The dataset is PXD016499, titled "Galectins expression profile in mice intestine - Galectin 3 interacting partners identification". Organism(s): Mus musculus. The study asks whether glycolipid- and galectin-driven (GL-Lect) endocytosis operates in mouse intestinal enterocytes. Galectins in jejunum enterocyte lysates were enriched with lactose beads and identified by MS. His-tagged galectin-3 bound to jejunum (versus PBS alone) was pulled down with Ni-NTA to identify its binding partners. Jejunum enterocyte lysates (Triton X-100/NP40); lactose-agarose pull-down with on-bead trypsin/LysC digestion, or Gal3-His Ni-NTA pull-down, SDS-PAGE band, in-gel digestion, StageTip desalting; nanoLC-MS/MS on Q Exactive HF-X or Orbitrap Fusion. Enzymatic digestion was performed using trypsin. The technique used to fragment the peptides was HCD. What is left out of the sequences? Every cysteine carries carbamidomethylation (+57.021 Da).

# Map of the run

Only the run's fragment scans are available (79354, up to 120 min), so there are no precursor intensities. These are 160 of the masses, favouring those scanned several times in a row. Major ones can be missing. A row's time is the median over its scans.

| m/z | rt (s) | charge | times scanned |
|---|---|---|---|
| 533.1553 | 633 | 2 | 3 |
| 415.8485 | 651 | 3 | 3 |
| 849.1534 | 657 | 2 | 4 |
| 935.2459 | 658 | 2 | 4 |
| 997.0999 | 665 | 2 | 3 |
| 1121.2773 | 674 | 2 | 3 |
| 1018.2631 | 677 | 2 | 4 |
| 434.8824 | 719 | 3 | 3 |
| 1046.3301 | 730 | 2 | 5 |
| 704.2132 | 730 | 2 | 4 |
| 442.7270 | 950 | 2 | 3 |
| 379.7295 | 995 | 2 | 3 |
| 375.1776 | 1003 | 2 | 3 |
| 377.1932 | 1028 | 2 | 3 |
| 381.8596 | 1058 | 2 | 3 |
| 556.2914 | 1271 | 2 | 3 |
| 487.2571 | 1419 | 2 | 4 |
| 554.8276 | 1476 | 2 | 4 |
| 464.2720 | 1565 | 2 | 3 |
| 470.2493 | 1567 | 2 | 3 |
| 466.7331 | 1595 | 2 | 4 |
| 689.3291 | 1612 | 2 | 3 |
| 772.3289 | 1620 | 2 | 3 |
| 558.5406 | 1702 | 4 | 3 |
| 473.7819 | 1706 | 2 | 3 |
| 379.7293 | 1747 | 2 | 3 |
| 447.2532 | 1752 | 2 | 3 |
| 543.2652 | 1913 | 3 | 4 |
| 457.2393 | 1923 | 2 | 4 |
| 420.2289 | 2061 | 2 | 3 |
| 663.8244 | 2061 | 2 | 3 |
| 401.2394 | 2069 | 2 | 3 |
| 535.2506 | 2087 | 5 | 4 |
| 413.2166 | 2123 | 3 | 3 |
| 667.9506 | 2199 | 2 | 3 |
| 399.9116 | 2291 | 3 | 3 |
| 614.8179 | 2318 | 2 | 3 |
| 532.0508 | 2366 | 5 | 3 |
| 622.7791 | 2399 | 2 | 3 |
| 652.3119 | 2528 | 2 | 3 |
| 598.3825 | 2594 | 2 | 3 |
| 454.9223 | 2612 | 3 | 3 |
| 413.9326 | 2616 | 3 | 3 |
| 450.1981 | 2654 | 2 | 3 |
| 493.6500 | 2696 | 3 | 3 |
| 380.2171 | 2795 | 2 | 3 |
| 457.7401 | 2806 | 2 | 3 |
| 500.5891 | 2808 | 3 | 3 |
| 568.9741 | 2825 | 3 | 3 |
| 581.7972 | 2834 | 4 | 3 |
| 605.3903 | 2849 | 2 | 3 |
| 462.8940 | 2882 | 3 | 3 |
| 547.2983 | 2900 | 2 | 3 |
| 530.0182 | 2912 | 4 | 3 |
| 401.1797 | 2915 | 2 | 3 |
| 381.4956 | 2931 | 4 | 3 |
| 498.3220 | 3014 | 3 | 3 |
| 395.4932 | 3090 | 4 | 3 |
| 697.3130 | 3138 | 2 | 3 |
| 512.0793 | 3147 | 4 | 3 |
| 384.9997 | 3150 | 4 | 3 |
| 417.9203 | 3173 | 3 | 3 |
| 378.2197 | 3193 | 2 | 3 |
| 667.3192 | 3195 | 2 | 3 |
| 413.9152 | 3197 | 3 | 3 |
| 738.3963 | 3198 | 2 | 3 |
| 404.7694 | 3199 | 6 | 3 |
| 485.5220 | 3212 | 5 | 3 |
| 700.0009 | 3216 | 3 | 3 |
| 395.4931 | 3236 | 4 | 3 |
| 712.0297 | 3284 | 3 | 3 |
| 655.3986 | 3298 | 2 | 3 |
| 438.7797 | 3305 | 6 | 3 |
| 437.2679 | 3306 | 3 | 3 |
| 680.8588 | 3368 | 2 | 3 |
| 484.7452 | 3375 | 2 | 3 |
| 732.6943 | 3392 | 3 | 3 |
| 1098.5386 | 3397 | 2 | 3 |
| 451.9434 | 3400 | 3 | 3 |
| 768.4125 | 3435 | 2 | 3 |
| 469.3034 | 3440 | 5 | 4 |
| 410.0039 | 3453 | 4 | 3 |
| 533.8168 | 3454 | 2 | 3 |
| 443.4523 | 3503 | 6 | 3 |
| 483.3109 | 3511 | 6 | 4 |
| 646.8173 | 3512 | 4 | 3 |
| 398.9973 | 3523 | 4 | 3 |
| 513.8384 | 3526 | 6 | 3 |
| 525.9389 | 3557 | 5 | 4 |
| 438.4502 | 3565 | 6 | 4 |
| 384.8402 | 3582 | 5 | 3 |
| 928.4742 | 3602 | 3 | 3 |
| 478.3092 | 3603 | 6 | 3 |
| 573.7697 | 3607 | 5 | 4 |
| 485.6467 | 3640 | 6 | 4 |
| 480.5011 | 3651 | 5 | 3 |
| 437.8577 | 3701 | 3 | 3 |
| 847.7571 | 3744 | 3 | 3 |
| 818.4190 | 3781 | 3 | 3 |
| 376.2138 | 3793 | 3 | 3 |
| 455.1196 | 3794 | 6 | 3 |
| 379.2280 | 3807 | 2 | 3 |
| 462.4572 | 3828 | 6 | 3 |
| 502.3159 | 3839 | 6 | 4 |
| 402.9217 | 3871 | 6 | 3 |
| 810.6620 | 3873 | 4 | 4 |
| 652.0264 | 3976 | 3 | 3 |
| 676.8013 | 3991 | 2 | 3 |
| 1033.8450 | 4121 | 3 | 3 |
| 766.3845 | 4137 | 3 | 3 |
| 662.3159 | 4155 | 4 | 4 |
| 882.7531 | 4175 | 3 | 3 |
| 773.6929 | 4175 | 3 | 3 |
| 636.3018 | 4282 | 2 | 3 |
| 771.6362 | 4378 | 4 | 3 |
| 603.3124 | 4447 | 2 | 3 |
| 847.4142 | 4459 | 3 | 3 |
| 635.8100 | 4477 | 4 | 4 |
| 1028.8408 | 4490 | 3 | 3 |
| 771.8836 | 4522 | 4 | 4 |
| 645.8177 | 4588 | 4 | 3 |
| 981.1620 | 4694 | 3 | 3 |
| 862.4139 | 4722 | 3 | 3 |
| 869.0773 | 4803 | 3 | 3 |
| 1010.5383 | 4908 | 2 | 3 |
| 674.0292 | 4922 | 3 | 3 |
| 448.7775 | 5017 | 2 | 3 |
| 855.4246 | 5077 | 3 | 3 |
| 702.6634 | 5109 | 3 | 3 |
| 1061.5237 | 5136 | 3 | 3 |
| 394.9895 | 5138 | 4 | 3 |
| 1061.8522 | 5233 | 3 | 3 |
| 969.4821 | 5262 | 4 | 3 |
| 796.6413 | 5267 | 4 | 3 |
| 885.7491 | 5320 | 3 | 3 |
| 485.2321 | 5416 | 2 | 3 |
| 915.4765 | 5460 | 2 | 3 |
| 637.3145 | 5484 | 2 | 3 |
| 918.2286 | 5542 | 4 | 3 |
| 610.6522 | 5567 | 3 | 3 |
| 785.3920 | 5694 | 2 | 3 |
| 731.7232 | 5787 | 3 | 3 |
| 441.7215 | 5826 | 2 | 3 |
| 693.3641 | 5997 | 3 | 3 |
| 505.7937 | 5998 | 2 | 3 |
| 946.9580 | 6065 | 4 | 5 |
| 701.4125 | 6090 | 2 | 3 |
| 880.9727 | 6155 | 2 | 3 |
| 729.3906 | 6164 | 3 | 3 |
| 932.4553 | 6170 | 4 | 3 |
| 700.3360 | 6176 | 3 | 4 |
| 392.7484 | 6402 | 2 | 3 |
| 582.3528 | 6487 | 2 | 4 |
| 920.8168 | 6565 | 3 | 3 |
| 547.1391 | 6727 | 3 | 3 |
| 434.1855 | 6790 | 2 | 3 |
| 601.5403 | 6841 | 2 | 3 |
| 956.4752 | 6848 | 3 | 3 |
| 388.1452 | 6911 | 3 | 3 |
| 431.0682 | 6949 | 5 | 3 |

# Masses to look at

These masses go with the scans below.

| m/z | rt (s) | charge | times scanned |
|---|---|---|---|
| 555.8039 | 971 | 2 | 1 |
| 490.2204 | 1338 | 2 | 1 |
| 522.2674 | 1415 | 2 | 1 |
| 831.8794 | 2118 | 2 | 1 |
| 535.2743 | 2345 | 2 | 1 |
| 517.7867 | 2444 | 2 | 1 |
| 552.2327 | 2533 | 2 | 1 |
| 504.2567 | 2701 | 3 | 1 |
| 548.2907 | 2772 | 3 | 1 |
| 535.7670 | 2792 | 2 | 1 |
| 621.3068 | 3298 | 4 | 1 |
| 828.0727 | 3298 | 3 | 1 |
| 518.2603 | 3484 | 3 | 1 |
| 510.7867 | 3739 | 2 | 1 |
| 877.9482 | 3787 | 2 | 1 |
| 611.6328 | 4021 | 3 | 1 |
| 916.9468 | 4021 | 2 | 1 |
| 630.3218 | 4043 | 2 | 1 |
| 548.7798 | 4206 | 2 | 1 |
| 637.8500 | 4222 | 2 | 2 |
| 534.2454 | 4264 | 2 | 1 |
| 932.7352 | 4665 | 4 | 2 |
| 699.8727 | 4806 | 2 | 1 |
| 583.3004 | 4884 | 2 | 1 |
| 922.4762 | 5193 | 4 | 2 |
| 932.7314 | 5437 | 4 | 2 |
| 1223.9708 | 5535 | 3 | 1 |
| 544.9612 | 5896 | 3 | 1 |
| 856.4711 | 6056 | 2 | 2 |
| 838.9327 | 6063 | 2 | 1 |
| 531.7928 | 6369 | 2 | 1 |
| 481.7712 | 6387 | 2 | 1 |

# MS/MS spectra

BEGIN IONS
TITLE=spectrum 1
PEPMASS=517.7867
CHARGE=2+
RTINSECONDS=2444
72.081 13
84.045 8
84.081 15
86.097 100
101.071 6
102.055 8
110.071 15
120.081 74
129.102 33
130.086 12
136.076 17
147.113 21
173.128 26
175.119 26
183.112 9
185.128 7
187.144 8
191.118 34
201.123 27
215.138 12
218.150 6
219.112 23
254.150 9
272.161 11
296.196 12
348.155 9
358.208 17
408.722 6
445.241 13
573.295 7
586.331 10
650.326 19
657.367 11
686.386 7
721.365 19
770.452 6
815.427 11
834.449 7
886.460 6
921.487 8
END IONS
Marked peaks:
ion	m/z
imm V	72.08
imm Q-NH3	84.05
imm L/I	86.10
imm Q	101.07
a2	173.13
y1	175.12
b2-H2O	183.11
b2	201.12
internal SLA-H2O	254.15
internal SLA	272.16
b3-H2O	296.20
y7-H2O++	408.72
y5-CH4SO	586.33
y5	650.33
y6-CH4SO	657.37
y6	721.37
y7-CH4SO	770.45
y7	834.45
y8	921.49
Top hit: ISLATQM[+15.9949]VR (0.99)

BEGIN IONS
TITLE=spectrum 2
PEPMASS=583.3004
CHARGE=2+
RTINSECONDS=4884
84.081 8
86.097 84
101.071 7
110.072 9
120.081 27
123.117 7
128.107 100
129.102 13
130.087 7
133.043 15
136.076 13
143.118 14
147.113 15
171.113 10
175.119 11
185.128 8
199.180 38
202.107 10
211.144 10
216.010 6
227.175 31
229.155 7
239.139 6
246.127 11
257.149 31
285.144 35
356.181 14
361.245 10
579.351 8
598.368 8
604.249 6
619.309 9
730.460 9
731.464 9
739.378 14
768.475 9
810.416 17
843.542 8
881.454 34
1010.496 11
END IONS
Marked peaks:
ion	m/z
imm K-NH3	84.08
imm L/I	86.10
imm F	120.08
a1	128.11
y1-H2O	129.10
y1-NH3	130.09
imm C(cam)	133.04
y1	147.11
a2	257.15
b2	285.14
b3	356.18
y3	361.25
y5	579.35
y6	739.38
y7	810.42
y8	881.45
y9	1010.50
Top hit: [+42.0106]-IEAACFATIK (0.85); alternatively something else (0.15)

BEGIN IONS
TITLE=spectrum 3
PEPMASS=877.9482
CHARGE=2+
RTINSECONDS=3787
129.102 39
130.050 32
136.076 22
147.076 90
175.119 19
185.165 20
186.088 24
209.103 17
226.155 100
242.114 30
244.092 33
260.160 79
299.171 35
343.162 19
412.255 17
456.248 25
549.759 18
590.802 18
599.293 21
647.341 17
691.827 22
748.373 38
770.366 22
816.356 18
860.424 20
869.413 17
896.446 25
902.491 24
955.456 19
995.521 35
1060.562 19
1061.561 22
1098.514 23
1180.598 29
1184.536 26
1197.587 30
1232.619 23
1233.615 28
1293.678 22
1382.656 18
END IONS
Marked peaks:
ion	m/z
y1-NH3	130.05
y1	147.08
y2	260.16
internal GQL	299.17
internal GQLL	412.26
b11++	549.76
b12++	599.29
b14++	691.83
b15++	748.37
b11	1098.51
b12	1197.59
b14	1382.66
Top hit: SDPKPGGTTQEVGQLLQ (0.80); alternatively something else (0.20)

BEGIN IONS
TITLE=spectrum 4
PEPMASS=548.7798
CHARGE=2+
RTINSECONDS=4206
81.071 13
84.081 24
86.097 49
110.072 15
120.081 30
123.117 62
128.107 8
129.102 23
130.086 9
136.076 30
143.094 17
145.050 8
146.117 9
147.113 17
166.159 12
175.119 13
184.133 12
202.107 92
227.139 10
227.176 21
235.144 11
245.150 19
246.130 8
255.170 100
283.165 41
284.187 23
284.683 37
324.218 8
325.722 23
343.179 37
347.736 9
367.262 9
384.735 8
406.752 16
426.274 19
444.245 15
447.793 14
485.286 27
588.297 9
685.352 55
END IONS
Marked peaks: none made
Top hit: unidentified

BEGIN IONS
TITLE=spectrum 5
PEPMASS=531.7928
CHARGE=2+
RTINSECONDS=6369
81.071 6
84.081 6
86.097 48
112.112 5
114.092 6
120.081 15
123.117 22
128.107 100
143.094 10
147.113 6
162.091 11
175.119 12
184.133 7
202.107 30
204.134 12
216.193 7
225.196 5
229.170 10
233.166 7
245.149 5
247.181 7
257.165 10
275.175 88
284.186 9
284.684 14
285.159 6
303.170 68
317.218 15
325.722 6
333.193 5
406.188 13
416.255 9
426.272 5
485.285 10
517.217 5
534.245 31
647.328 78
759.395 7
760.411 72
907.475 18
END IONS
Marked peaks:
ion	m/z
imm L/I	86.10
imm F	120.08
a1	128.11
y1	175.12
a2	275.18
b2-H2O	285.16
b2	303.17
y3	406.19
b3	416.26
internal IIQA	426.27
y4-NH3	517.22
y4	534.25
y5	647.33
y6	760.41
y7	907.48
Top hit: [+42.0106]-LFIIQACR (0.40); alternatively [+42.0106]-IFIIQACR (0.40); alternatively something else (0.20)

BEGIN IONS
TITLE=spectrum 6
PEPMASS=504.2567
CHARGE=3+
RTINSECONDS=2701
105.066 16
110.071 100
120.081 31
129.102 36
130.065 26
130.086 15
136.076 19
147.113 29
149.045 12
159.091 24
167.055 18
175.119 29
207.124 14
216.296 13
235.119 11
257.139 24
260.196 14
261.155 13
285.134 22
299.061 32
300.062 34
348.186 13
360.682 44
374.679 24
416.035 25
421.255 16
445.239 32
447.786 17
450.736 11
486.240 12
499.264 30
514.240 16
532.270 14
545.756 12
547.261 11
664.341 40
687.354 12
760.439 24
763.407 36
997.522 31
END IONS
Marked peaks:
ion	m/z
imm H	110.07
imm F	120.08
y1	175.12
internal PH-CO	207.12
internal PH	235.12
a2	257.14
b2	285.13
b6++	374.68
y3	421.26
y7++	450.74
y8++	499.26
b4	514.24
b9++	545.76
y5	664.34
y11++	687.35
y6	763.41
y8	997.52
Top hit: HFTQPHVQDFVR (0.99)

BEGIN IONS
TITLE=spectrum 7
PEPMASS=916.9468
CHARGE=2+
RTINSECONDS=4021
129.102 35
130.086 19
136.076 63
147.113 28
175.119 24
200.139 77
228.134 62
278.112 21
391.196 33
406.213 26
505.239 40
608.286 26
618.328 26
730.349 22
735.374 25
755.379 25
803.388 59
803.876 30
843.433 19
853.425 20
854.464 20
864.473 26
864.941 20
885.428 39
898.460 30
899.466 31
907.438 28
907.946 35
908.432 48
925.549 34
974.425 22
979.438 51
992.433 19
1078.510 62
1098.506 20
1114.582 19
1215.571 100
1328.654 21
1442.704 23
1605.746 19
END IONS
Marked peaks:
ion	m/z
y1-H2O	129.10
y1-NH3	130.09
imm Y	136.08
y1	147.11
a2	200.14
b2	228.13
internal YN	278.11
b3	391.20
y3	406.21
b4	505.24
y10++	608.29
b5	618.33
y6	735.37
b6	755.38
y13++	803.39
b7	854.46
parent-H2O++	907.95
parent-NH3++	908.43
y8	979.44
y9	1078.51
b9	1098.51
y10	1215.57
y11	1328.65
y12	1442.70
y13	1605.75
Top hit: NIYNIHVEDSLECVK (0.99)

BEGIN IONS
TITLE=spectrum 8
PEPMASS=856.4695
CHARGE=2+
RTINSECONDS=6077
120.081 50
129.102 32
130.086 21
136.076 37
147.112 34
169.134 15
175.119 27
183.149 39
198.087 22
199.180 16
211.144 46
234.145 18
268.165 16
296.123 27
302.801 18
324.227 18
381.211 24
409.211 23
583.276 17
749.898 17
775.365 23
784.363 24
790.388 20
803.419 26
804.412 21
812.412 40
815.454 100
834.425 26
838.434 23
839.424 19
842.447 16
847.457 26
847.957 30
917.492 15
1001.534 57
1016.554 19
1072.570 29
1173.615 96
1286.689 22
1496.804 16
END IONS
Marked peaks:
ion	m/z
y1-H2O	129.10
y1-NH3	130.09
y1	147.11
internal PL-CO	183.15
b2-H2O	198.09
internal PL	211.14
y2	234.15
b3-NH3	296.12
internal PLI	324.23
b4-NH3	409.21
y7	815.45
parent-H2O++	847.46
parent-NH3++	847.96
y8	1001.53
y9	1072.57
y10	1173.62
y11	1286.69
Top hit: QSPLITAWPEELISK (0.99)

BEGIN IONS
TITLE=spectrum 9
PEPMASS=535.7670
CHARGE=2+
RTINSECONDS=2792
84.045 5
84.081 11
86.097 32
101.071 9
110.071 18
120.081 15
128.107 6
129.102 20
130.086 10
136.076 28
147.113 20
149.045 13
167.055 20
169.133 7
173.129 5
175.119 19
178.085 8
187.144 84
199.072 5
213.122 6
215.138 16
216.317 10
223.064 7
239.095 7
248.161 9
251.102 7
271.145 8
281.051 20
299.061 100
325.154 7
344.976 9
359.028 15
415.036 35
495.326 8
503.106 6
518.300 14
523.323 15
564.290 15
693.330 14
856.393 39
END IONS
Marked peaks:
ion	m/z
imm E-H2O	84.05
imm L/I	86.10
imm Q	101.07
imm F	120.08
imm Y	136.08
y1	175.12
a2	187.14
b2	215.14
y4	564.29
y5	693.33
y6	856.39
Top hit: TLYENFQR (0.99)

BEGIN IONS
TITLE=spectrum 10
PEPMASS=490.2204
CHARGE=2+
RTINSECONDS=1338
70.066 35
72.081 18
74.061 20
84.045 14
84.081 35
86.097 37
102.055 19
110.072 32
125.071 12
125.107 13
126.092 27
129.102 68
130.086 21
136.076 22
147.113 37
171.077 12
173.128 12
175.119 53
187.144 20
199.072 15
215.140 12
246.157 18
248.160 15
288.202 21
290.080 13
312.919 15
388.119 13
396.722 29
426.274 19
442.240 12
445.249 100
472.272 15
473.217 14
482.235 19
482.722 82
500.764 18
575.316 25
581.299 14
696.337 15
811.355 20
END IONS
Marked peaks: none made
Top hit: unknown

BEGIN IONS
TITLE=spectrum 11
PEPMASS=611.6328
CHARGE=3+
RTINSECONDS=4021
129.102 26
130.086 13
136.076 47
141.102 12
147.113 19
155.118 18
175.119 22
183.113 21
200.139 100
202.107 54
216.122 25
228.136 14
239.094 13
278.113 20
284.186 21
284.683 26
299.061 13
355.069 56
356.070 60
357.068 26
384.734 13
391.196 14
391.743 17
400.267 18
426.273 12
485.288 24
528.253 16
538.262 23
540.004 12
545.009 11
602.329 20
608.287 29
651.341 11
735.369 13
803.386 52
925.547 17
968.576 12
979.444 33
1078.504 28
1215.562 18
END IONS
Same neutral mass as scan 7, at another charge and at about the same time. Recurring here: scan 7's b3, y1, y6, y8, y9, y10, y10++ and y13++.
Marked peaks:
ion	m/z
y1-H2O	129.10
y1-NH3	130.09
imm Y	136.08
y1	147.11
a2	200.14
b2	228.14
b3	391.20
internal YNIH	528.25
y10++	608.29
y6	735.37
y13++	803.39
y8	979.44
y9	1078.50
y10	1215.56
Top hit: NIYNIHVEDSLECVK (0.99)

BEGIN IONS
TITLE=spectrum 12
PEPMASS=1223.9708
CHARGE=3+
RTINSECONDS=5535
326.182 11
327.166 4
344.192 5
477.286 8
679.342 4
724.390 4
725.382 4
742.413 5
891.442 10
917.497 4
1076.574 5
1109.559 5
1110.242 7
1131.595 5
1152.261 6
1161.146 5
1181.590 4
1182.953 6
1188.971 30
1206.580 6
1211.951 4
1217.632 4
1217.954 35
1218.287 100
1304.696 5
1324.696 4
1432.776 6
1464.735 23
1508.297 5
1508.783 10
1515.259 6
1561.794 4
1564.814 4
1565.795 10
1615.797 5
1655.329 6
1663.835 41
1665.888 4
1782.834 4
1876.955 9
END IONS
Marked peaks:
ion	m/z
b3-H2O	326.18
b3-NH3	327.17
b3	344.19
y4	477.29
y6	679.34
b7-H2O	724.39
b7-NH3	725.38
b7	742.41
y10	1076.57
parent-H2O+++	1217.95
parent-NH3+++	1218.29
y12	1304.70
y13	1432.78
y28++	1464.74
b14	1508.78
y29++	1515.26
b15-H2O	1561.79
y30++	1565.80
y32-NH3++	1655.33
y32++	1663.84
y18	1876.96
Top hit: QSKPVTTPEEIAQVATISANGDKDIGNIISDAMKK (0.90)

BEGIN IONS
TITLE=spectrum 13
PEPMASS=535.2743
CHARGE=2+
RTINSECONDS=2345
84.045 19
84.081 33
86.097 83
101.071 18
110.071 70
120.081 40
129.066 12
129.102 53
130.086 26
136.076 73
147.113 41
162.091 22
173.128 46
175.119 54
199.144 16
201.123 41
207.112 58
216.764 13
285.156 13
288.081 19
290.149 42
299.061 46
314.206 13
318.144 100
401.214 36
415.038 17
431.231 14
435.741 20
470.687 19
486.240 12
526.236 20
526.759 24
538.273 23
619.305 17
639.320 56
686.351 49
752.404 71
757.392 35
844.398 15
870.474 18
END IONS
Marked peaks:
ion	m/z
imm E-H2O	84.05
imm L/I	86.10
imm Q	101.07
imm H	110.07
imm Y	136.08
a1	162.09
y1	175.12
a2	290.15
b2	318.14
y3	401.21
b3	431.23
parent-NH3++	526.76
y4	538.27
y5	639.32
y6	752.40
Top hit: [+26.0157]-YQITHPER (0.90)

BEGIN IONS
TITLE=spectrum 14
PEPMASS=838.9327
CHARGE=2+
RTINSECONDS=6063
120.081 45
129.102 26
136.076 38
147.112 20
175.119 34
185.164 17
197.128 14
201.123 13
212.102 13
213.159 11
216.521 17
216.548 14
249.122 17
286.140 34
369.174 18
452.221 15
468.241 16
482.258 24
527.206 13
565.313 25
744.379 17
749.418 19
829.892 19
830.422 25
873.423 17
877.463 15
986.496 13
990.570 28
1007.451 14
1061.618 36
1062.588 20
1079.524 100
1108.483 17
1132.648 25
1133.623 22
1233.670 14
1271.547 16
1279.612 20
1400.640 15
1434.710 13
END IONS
Marked peaks:
ion	m/z
imm Y	136.08
y1	175.12
y3	452.22
b5-H2O	527.21
y4	565.31
y6	749.42
parent-NH3++	830.42
y8	990.57
y9	1061.62
y10	1132.65
Top hit: [+42.0106]-TDANTAALQAILYNR (0.70); alternatively something else (0.30)

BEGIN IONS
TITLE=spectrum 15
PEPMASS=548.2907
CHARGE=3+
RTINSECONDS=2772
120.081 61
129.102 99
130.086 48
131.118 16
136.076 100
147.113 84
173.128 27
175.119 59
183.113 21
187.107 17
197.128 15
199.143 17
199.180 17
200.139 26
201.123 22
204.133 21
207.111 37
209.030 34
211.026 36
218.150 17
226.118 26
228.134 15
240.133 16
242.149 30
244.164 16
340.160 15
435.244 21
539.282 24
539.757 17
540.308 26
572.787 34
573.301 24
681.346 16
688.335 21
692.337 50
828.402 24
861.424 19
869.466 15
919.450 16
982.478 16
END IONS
Marked peaks:
ion	m/z
y1-H2O	129.10
y1-NH3	130.09
imm Y	136.08
y1	147.11
b2	242.15
internal PQN	340.16
y10++	572.79
y6	692.34
y8	919.45
Top hit: IQGSLPQNIGTYSHK (0.90)

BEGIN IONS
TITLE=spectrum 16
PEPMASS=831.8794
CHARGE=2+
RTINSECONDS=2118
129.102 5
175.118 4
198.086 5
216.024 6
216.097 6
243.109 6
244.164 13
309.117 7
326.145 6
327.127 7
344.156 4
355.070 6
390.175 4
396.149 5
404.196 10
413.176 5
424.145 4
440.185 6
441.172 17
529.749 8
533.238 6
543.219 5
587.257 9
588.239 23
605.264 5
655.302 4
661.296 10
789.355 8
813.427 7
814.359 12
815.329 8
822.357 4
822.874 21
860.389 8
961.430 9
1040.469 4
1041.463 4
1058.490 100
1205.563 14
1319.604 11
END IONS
Marked peaks:
ion	m/z
y1-H2O	129.10
b2-H2O	198.09
b2	216.10
internal QN	243.11
y2	244.16
b3-H2O	326.15
b3-NH3	327.13
b3	344.16
internal QNF	390.18
y3	404.20
b4-H2O	440.19
b4-NH3	441.17
y9++	529.75
y4	533.24
b5-H2O	587.26
b5-NH3	588.24
b5	605.26
internal PTAQQE	655.30
y5	661.30
y6	789.36
parent-H2O++	822.87
y7	860.39
y8	961.43
y9-H2O	1040.47
y9-NH3	1041.46
y9	1058.49
y10	1205.56
y11	1319.60
Top hit: QSQNFPTAQQECPK (0.99)

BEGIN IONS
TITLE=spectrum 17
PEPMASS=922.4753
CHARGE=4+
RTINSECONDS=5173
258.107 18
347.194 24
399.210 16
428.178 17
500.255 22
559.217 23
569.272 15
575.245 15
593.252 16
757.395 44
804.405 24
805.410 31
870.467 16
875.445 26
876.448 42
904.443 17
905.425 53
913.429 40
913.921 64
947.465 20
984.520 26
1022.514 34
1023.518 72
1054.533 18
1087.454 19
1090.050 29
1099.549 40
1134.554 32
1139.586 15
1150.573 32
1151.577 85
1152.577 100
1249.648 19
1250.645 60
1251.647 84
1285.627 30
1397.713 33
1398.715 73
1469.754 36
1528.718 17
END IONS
Marked peaks:
ion	m/z
y18++	947.47
y20++	1054.53
y21++	1090.05
y22++	1139.59
Top hit: QSKPVTTPEEIAQVATISAN[+0.9840]GDKDIGNIISDAM[+15.9949]KK (0.45); alternatively QSKPVTTPEEIAQVATISANGDKDIGN[+0.9840]IISDAM[+15.9949]KK (0.10); alternatively something else (0.45)

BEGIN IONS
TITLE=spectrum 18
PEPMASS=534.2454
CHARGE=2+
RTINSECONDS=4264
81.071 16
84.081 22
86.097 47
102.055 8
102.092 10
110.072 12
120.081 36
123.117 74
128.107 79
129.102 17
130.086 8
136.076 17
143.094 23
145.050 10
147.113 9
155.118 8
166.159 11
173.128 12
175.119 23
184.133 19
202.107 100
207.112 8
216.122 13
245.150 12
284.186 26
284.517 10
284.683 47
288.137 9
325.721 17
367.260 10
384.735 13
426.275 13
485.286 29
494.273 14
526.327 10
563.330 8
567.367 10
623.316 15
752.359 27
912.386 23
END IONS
Marked peaks:
ion	m/z
imm L/I	86.10
imm E	102.06
imm F	120.08
a1	128.11
y1	175.12
a2	288.14
y4	494.27
y5	623.32
y6	752.36
y7	912.39
Top hit: [+42.0106]-ICEEAFTR (0.75); alternatively something else (0.25)

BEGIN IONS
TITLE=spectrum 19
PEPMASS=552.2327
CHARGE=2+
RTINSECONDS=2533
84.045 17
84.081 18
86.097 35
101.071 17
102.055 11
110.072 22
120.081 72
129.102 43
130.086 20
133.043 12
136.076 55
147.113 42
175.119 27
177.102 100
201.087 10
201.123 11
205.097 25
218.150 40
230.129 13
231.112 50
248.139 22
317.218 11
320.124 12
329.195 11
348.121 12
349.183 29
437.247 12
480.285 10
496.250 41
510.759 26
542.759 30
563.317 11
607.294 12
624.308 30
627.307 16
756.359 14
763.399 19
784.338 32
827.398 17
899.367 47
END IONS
Marked peaks:
ion	m/z
imm Q-NH3	84.05
imm Q	101.07
imm F	120.08
imm C(cam)	133.04
y1	175.12
a2	177.10
b2	205.10
b3	320.12
y3	349.18
y4	496.25
y5	624.31
y6	784.34
y7	899.37
Top hit: GFDCQFSSR (0.99)
Likely interfering peptide: QFAEM[+15.9949]YVAK (2+, m/z 551.77): y1 147.11, y2 218.15, y3 317.22, y4 480.29, y6 756.36, y7 827.40

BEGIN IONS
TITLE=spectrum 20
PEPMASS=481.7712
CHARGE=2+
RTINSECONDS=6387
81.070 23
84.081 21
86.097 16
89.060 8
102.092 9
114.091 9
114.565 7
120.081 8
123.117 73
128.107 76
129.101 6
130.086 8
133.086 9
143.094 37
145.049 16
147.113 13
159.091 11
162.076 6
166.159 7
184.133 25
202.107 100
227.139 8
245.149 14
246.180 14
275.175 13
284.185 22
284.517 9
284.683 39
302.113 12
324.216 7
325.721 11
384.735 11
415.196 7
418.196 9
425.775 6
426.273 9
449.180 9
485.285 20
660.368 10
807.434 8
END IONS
Marked peaks:
ion	m/z
imm K-NH3	84.08
imm L/I	86.10
imm F	120.08
a1	128.11
y1-H2O	129.10
y1-NH3	130.09
y1	147.11
imm W	159.09
y2	246.18
a2	275.18
internal DWI	415.20
b3	418.20
internal FDW	449.18
y5	660.37
y6	807.43
Top hit: [+42.0106]-LFDWIVK (0.75); alternatively something else (0.25)

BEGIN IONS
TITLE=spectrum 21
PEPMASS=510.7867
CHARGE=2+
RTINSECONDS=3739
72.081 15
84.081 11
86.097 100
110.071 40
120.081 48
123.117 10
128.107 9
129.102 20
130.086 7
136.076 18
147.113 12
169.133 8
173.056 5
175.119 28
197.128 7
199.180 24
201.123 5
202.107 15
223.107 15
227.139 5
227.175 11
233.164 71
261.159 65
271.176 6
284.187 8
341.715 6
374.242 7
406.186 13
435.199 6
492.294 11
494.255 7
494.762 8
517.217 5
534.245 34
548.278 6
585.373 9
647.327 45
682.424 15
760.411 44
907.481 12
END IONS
Marked peaks:
ion	m/z
imm L/I	86.10
imm F	120.08
y1	175.12
internal II-CO	199.18
internal II	227.18
a2	233.16
b2	261.16
b3	374.24
y3	406.19
y4-NH3	517.22
y4	534.25
y5	647.33
y6	760.41
y7	907.48
Top hit: IFIIQACR (0.70); alternatively LFIIQACR (0.25)

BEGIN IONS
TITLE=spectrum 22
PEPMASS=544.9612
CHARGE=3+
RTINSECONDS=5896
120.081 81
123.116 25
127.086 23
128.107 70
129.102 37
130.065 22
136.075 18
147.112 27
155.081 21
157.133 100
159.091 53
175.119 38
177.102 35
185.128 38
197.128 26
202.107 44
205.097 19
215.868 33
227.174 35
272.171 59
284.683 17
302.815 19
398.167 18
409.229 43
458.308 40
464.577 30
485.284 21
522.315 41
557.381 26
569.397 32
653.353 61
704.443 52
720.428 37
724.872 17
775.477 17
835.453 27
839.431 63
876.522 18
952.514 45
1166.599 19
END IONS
Marked peaks:
ion	m/z
a2	157.13
imm W	159.09
y1	175.12
b2	185.13
y2	272.17
internal GPQD	398.17
y3	409.23
y11+++	464.58
y4	522.32
y5	653.35
y12++	724.87
y6	839.43
y7	952.51
y9	1166.60
Top hit: ALGPQDVLWMLHPR (0.99)

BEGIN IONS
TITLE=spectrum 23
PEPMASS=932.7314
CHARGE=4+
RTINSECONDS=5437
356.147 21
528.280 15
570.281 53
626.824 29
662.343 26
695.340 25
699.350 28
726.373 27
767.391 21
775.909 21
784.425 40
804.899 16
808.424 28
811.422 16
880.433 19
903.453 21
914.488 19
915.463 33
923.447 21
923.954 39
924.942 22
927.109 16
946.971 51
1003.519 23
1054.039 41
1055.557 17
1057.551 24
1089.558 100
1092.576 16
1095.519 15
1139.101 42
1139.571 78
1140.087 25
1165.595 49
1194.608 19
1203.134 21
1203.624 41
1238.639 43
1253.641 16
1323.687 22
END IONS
Marked peaks: none made
Top hit: unknown

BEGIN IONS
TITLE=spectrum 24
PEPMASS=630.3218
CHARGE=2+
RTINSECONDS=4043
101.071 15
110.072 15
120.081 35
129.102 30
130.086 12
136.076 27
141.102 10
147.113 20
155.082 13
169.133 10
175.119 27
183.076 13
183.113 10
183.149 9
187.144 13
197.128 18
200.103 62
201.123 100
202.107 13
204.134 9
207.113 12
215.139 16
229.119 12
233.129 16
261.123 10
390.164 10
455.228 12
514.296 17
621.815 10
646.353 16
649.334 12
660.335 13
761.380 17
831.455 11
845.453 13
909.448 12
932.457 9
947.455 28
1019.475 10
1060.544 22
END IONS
Marked peaks:
ion	m/z
imm Q	101.07
y1	175.12
b2-NH3	183.08
b2	200.10
parent-NH3++	621.82
y6	646.35
y7	761.38
y8	947.46
y9	1060.54
Top hit: AQIWDTAGLER (0.95)

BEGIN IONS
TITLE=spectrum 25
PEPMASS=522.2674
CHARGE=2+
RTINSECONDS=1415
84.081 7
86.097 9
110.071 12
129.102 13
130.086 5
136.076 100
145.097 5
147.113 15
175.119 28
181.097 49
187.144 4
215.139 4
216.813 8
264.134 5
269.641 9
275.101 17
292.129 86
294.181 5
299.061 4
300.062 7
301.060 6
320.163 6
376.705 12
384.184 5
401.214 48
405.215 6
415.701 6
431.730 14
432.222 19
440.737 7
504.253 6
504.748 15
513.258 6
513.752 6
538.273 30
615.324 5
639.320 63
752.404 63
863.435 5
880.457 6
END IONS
Against scan 13, this peptide measures about 26.01 Da lighter. The peaks in common include scan 13's y1, y3, y4, y5 and y6. Moved by the same mass: that scan's b2 to 292.13, b3 to 405.22.
Marked peaks:
ion	m/z
imm L/I	86.10
imm H	110.07
imm Y	136.08
y1	175.12
internal IT-CO	187.14
internal IT	215.14
a2	264.13
y4++	269.64
b2-NH3	275.10
b2	292.13
y5++	320.16
y6++	376.71
y3-NH3	384.18
y3	401.21
b3	405.22
y7-H2O++	431.73
y7-NH3++	432.22
y7++	440.74
parent-H2O++	513.26
parent-NH3++	513.75
y4	538.27
y5	639.32
y6	752.40
y7-NH3	863.44
y7	880.46
Top hit: YQITHPER (0.99)

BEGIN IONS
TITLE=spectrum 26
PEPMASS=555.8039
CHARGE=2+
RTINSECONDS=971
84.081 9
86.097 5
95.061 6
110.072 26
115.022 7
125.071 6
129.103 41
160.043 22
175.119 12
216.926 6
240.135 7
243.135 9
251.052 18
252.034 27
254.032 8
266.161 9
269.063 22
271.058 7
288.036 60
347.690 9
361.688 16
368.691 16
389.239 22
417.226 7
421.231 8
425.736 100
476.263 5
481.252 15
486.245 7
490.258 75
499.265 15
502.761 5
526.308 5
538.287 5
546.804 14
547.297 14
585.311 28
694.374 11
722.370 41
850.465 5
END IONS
Marked peaks:
ion	m/z
imm K-NH3	84.08
imm L/I	86.10
imm H	110.07
y2-H2O	243.14
internal HK	266.16
b6++	361.69
y3	389.24
b7-NH3++	417.23
b7++	425.74
b8-H2O++	481.25
b4	486.25
b8++	490.26
parent-H2O++	546.80
parent-NH3++	547.30
b5	585.31
a6	694.37
b6	722.37
b7	850.47
Top hit: RSQNVHKEL (0.99)

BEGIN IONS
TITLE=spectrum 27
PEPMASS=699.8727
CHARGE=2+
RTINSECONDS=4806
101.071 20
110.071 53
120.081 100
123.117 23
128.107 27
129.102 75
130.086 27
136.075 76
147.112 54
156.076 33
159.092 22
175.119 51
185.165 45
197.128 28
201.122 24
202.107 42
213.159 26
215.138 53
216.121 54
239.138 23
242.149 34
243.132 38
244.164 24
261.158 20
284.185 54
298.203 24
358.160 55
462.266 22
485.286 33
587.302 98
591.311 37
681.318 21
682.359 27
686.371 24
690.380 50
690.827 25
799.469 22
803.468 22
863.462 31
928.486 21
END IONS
Marked peaks:
ion	m/z
y1-H2O	129.10
y1-NH3	130.09
y1	147.11
a2	215.14
b2	243.13
b3	358.16
y5	587.30
y6	686.37
Top hit: IEDLELVPVES[+27.9949]K (0.85); alternatively something else (0.15)

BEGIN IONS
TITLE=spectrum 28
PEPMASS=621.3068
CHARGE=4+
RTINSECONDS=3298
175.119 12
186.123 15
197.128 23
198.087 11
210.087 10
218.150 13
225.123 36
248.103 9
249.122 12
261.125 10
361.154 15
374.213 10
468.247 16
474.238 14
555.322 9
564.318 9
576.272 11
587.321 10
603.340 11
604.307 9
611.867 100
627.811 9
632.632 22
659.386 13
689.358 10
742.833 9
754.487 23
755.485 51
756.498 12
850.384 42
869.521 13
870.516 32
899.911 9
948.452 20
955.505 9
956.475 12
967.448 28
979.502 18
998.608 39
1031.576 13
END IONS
Marked peaks:
ion	m/z
y1	175.12
a2	186.12
b3	361.15
internal M[+15.9949]LL	374.21
b4	474.24
b5	587.32
y11++	627.81
y18+++	632.63
y5	659.39
y13++	742.83
y16++	850.38
y17++	899.91
y18++	948.45
Top hit: NVM[+15.9949]LLPVGSADDGAHSQN[+0.9840]EKLNR (0.70); alternatively NVM[+15.9949]LLPVGSADDGAHSQNEKLN[+0.9840]R (0.15); alternatively something else (0.15)

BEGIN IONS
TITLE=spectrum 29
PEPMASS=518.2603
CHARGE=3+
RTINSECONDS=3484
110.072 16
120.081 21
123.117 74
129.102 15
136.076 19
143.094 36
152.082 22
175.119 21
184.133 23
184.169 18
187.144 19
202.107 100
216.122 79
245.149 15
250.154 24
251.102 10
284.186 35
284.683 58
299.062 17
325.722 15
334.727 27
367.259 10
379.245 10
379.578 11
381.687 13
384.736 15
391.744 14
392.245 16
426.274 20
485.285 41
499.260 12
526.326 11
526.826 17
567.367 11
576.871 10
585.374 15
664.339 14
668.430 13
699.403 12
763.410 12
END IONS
Marked peaks: none made
Top hit: none found

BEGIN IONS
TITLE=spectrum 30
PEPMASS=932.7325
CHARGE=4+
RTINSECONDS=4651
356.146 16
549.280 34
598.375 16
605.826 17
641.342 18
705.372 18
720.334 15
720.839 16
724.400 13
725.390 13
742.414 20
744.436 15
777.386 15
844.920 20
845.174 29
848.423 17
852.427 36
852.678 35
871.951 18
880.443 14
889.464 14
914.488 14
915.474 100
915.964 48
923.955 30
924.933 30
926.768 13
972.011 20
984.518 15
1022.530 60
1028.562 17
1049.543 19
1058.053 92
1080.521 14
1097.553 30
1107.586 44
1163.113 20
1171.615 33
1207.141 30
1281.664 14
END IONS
Marked peaks: none made
Top hit: no confident match

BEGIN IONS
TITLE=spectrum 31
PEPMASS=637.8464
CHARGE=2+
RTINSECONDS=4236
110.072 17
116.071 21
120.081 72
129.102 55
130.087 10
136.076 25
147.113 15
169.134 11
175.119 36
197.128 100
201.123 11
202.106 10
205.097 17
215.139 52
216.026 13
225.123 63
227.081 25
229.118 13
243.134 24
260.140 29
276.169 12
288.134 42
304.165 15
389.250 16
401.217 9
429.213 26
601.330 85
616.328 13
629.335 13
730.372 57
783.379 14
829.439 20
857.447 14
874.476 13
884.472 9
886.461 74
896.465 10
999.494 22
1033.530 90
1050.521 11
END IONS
Marked peaks:
ion	m/z
imm F	120.08
y1	175.12
a2	260.14
b2	288.13
b3	401.22
parent-NH3++	629.34
y7-NH3	857.45
y7	874.48
Top hit: [+26.0157]-NFITAEELRR (0.30); alternatively something else (0.70)

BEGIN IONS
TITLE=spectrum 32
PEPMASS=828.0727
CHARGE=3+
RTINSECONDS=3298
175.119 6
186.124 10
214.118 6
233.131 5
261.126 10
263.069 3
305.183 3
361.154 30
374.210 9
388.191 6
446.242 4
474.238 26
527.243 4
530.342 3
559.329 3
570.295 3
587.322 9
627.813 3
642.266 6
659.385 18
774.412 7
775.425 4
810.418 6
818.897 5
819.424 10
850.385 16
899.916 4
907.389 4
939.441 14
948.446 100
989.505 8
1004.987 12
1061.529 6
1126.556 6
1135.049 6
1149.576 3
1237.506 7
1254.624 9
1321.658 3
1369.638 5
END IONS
Marked peaks:
ion	m/z
y1	175.12
a2	186.12
b2	214.12
internal M[+15.9949]L-CO	233.13
internal M[+15.9949]L	261.13
b3	361.15
internal M[+15.9949]LL	374.21
a4	446.24
b4	474.24
internal PVGSAD	527.24
y4	530.34
a5	559.33
b5-NH3	570.30
b5	587.32
y11++	627.81
y5	659.39
y6	774.41
y16++	850.39
y17++	899.92
y18-H2O++	939.44
y18++	948.45
y8	989.51
y19++	1004.99
y20++	1061.53
y9	1126.56
y21++	1135.05
y11	1254.62
y12	1369.64
Top hit: NVM[+15.9949]LLPVGSADDGAHSQN[+0.9840]EKLNR (0.98)

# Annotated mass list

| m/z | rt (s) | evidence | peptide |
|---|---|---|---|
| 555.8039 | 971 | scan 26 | RSQNVHKEL |
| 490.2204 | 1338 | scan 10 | unknown |
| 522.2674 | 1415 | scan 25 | YQITHPER |
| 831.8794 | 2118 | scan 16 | QSQNFPTAQQECPK |
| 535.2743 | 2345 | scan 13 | [+26.0157]-YQITHPER |
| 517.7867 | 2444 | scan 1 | ISLATQM[+15.9949]VR |
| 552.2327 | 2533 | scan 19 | GFDCQFSSR |
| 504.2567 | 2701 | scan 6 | HFTQPHVQDFVR |
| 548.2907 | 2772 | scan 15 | IQGSLPQNIGTYSHK |
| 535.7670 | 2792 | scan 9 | TLYENFQR |
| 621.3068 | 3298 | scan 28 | NVM[+15.9949]LLPVGSADDGAHSQN[+0.9840]EKLNR (uncertain) |
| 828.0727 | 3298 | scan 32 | NVM[+15.9949]LLPVGSADDGAHSQN[+0.9840]EKLNR |
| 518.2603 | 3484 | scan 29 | unknown |
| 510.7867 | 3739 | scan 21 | IFIIQACR (I or L uncertain) |
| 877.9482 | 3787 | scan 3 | SDPKPGGTTQEVGQLLQ (uncertain) |
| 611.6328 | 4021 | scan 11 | NIYNIHVEDSLECVK |
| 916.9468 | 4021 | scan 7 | NIYNIHVEDSLECVK |
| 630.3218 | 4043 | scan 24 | AQIWDTAGLER |
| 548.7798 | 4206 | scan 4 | unknown |
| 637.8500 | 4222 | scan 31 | [+26.0157]-NFITAEELRR (only a guess) |
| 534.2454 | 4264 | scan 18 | [+42.0106]-ICEEAFTR (uncertain) |
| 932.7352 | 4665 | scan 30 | unknown |
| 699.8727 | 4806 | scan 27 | IEDLELVPVES[+27.9949]K |
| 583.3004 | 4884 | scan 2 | [+42.0106]-IEAACFATIK |
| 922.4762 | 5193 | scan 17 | QSKPVTTPEEIAQVATISAN[+0.9840]GDKDIGNIISDAM[+15.9949]KK (only a guess) |
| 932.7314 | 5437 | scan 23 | unknown |
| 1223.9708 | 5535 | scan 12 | QSKPVTTPEEIAQVATISANGDKDIGNIISDAMKK |
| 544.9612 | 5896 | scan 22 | ALGPQDVLWMLHPR |
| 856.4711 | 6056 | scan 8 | QSPLITAWPEELISK |
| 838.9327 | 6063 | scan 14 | [+42.0106]-TDANTAALQAILYNR (uncertain) |
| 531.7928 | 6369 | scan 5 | [+42.0106]-LFIIQACR (I or L uncertain) |
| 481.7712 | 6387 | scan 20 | [+42.0106]-LFDWIVK (uncertain) |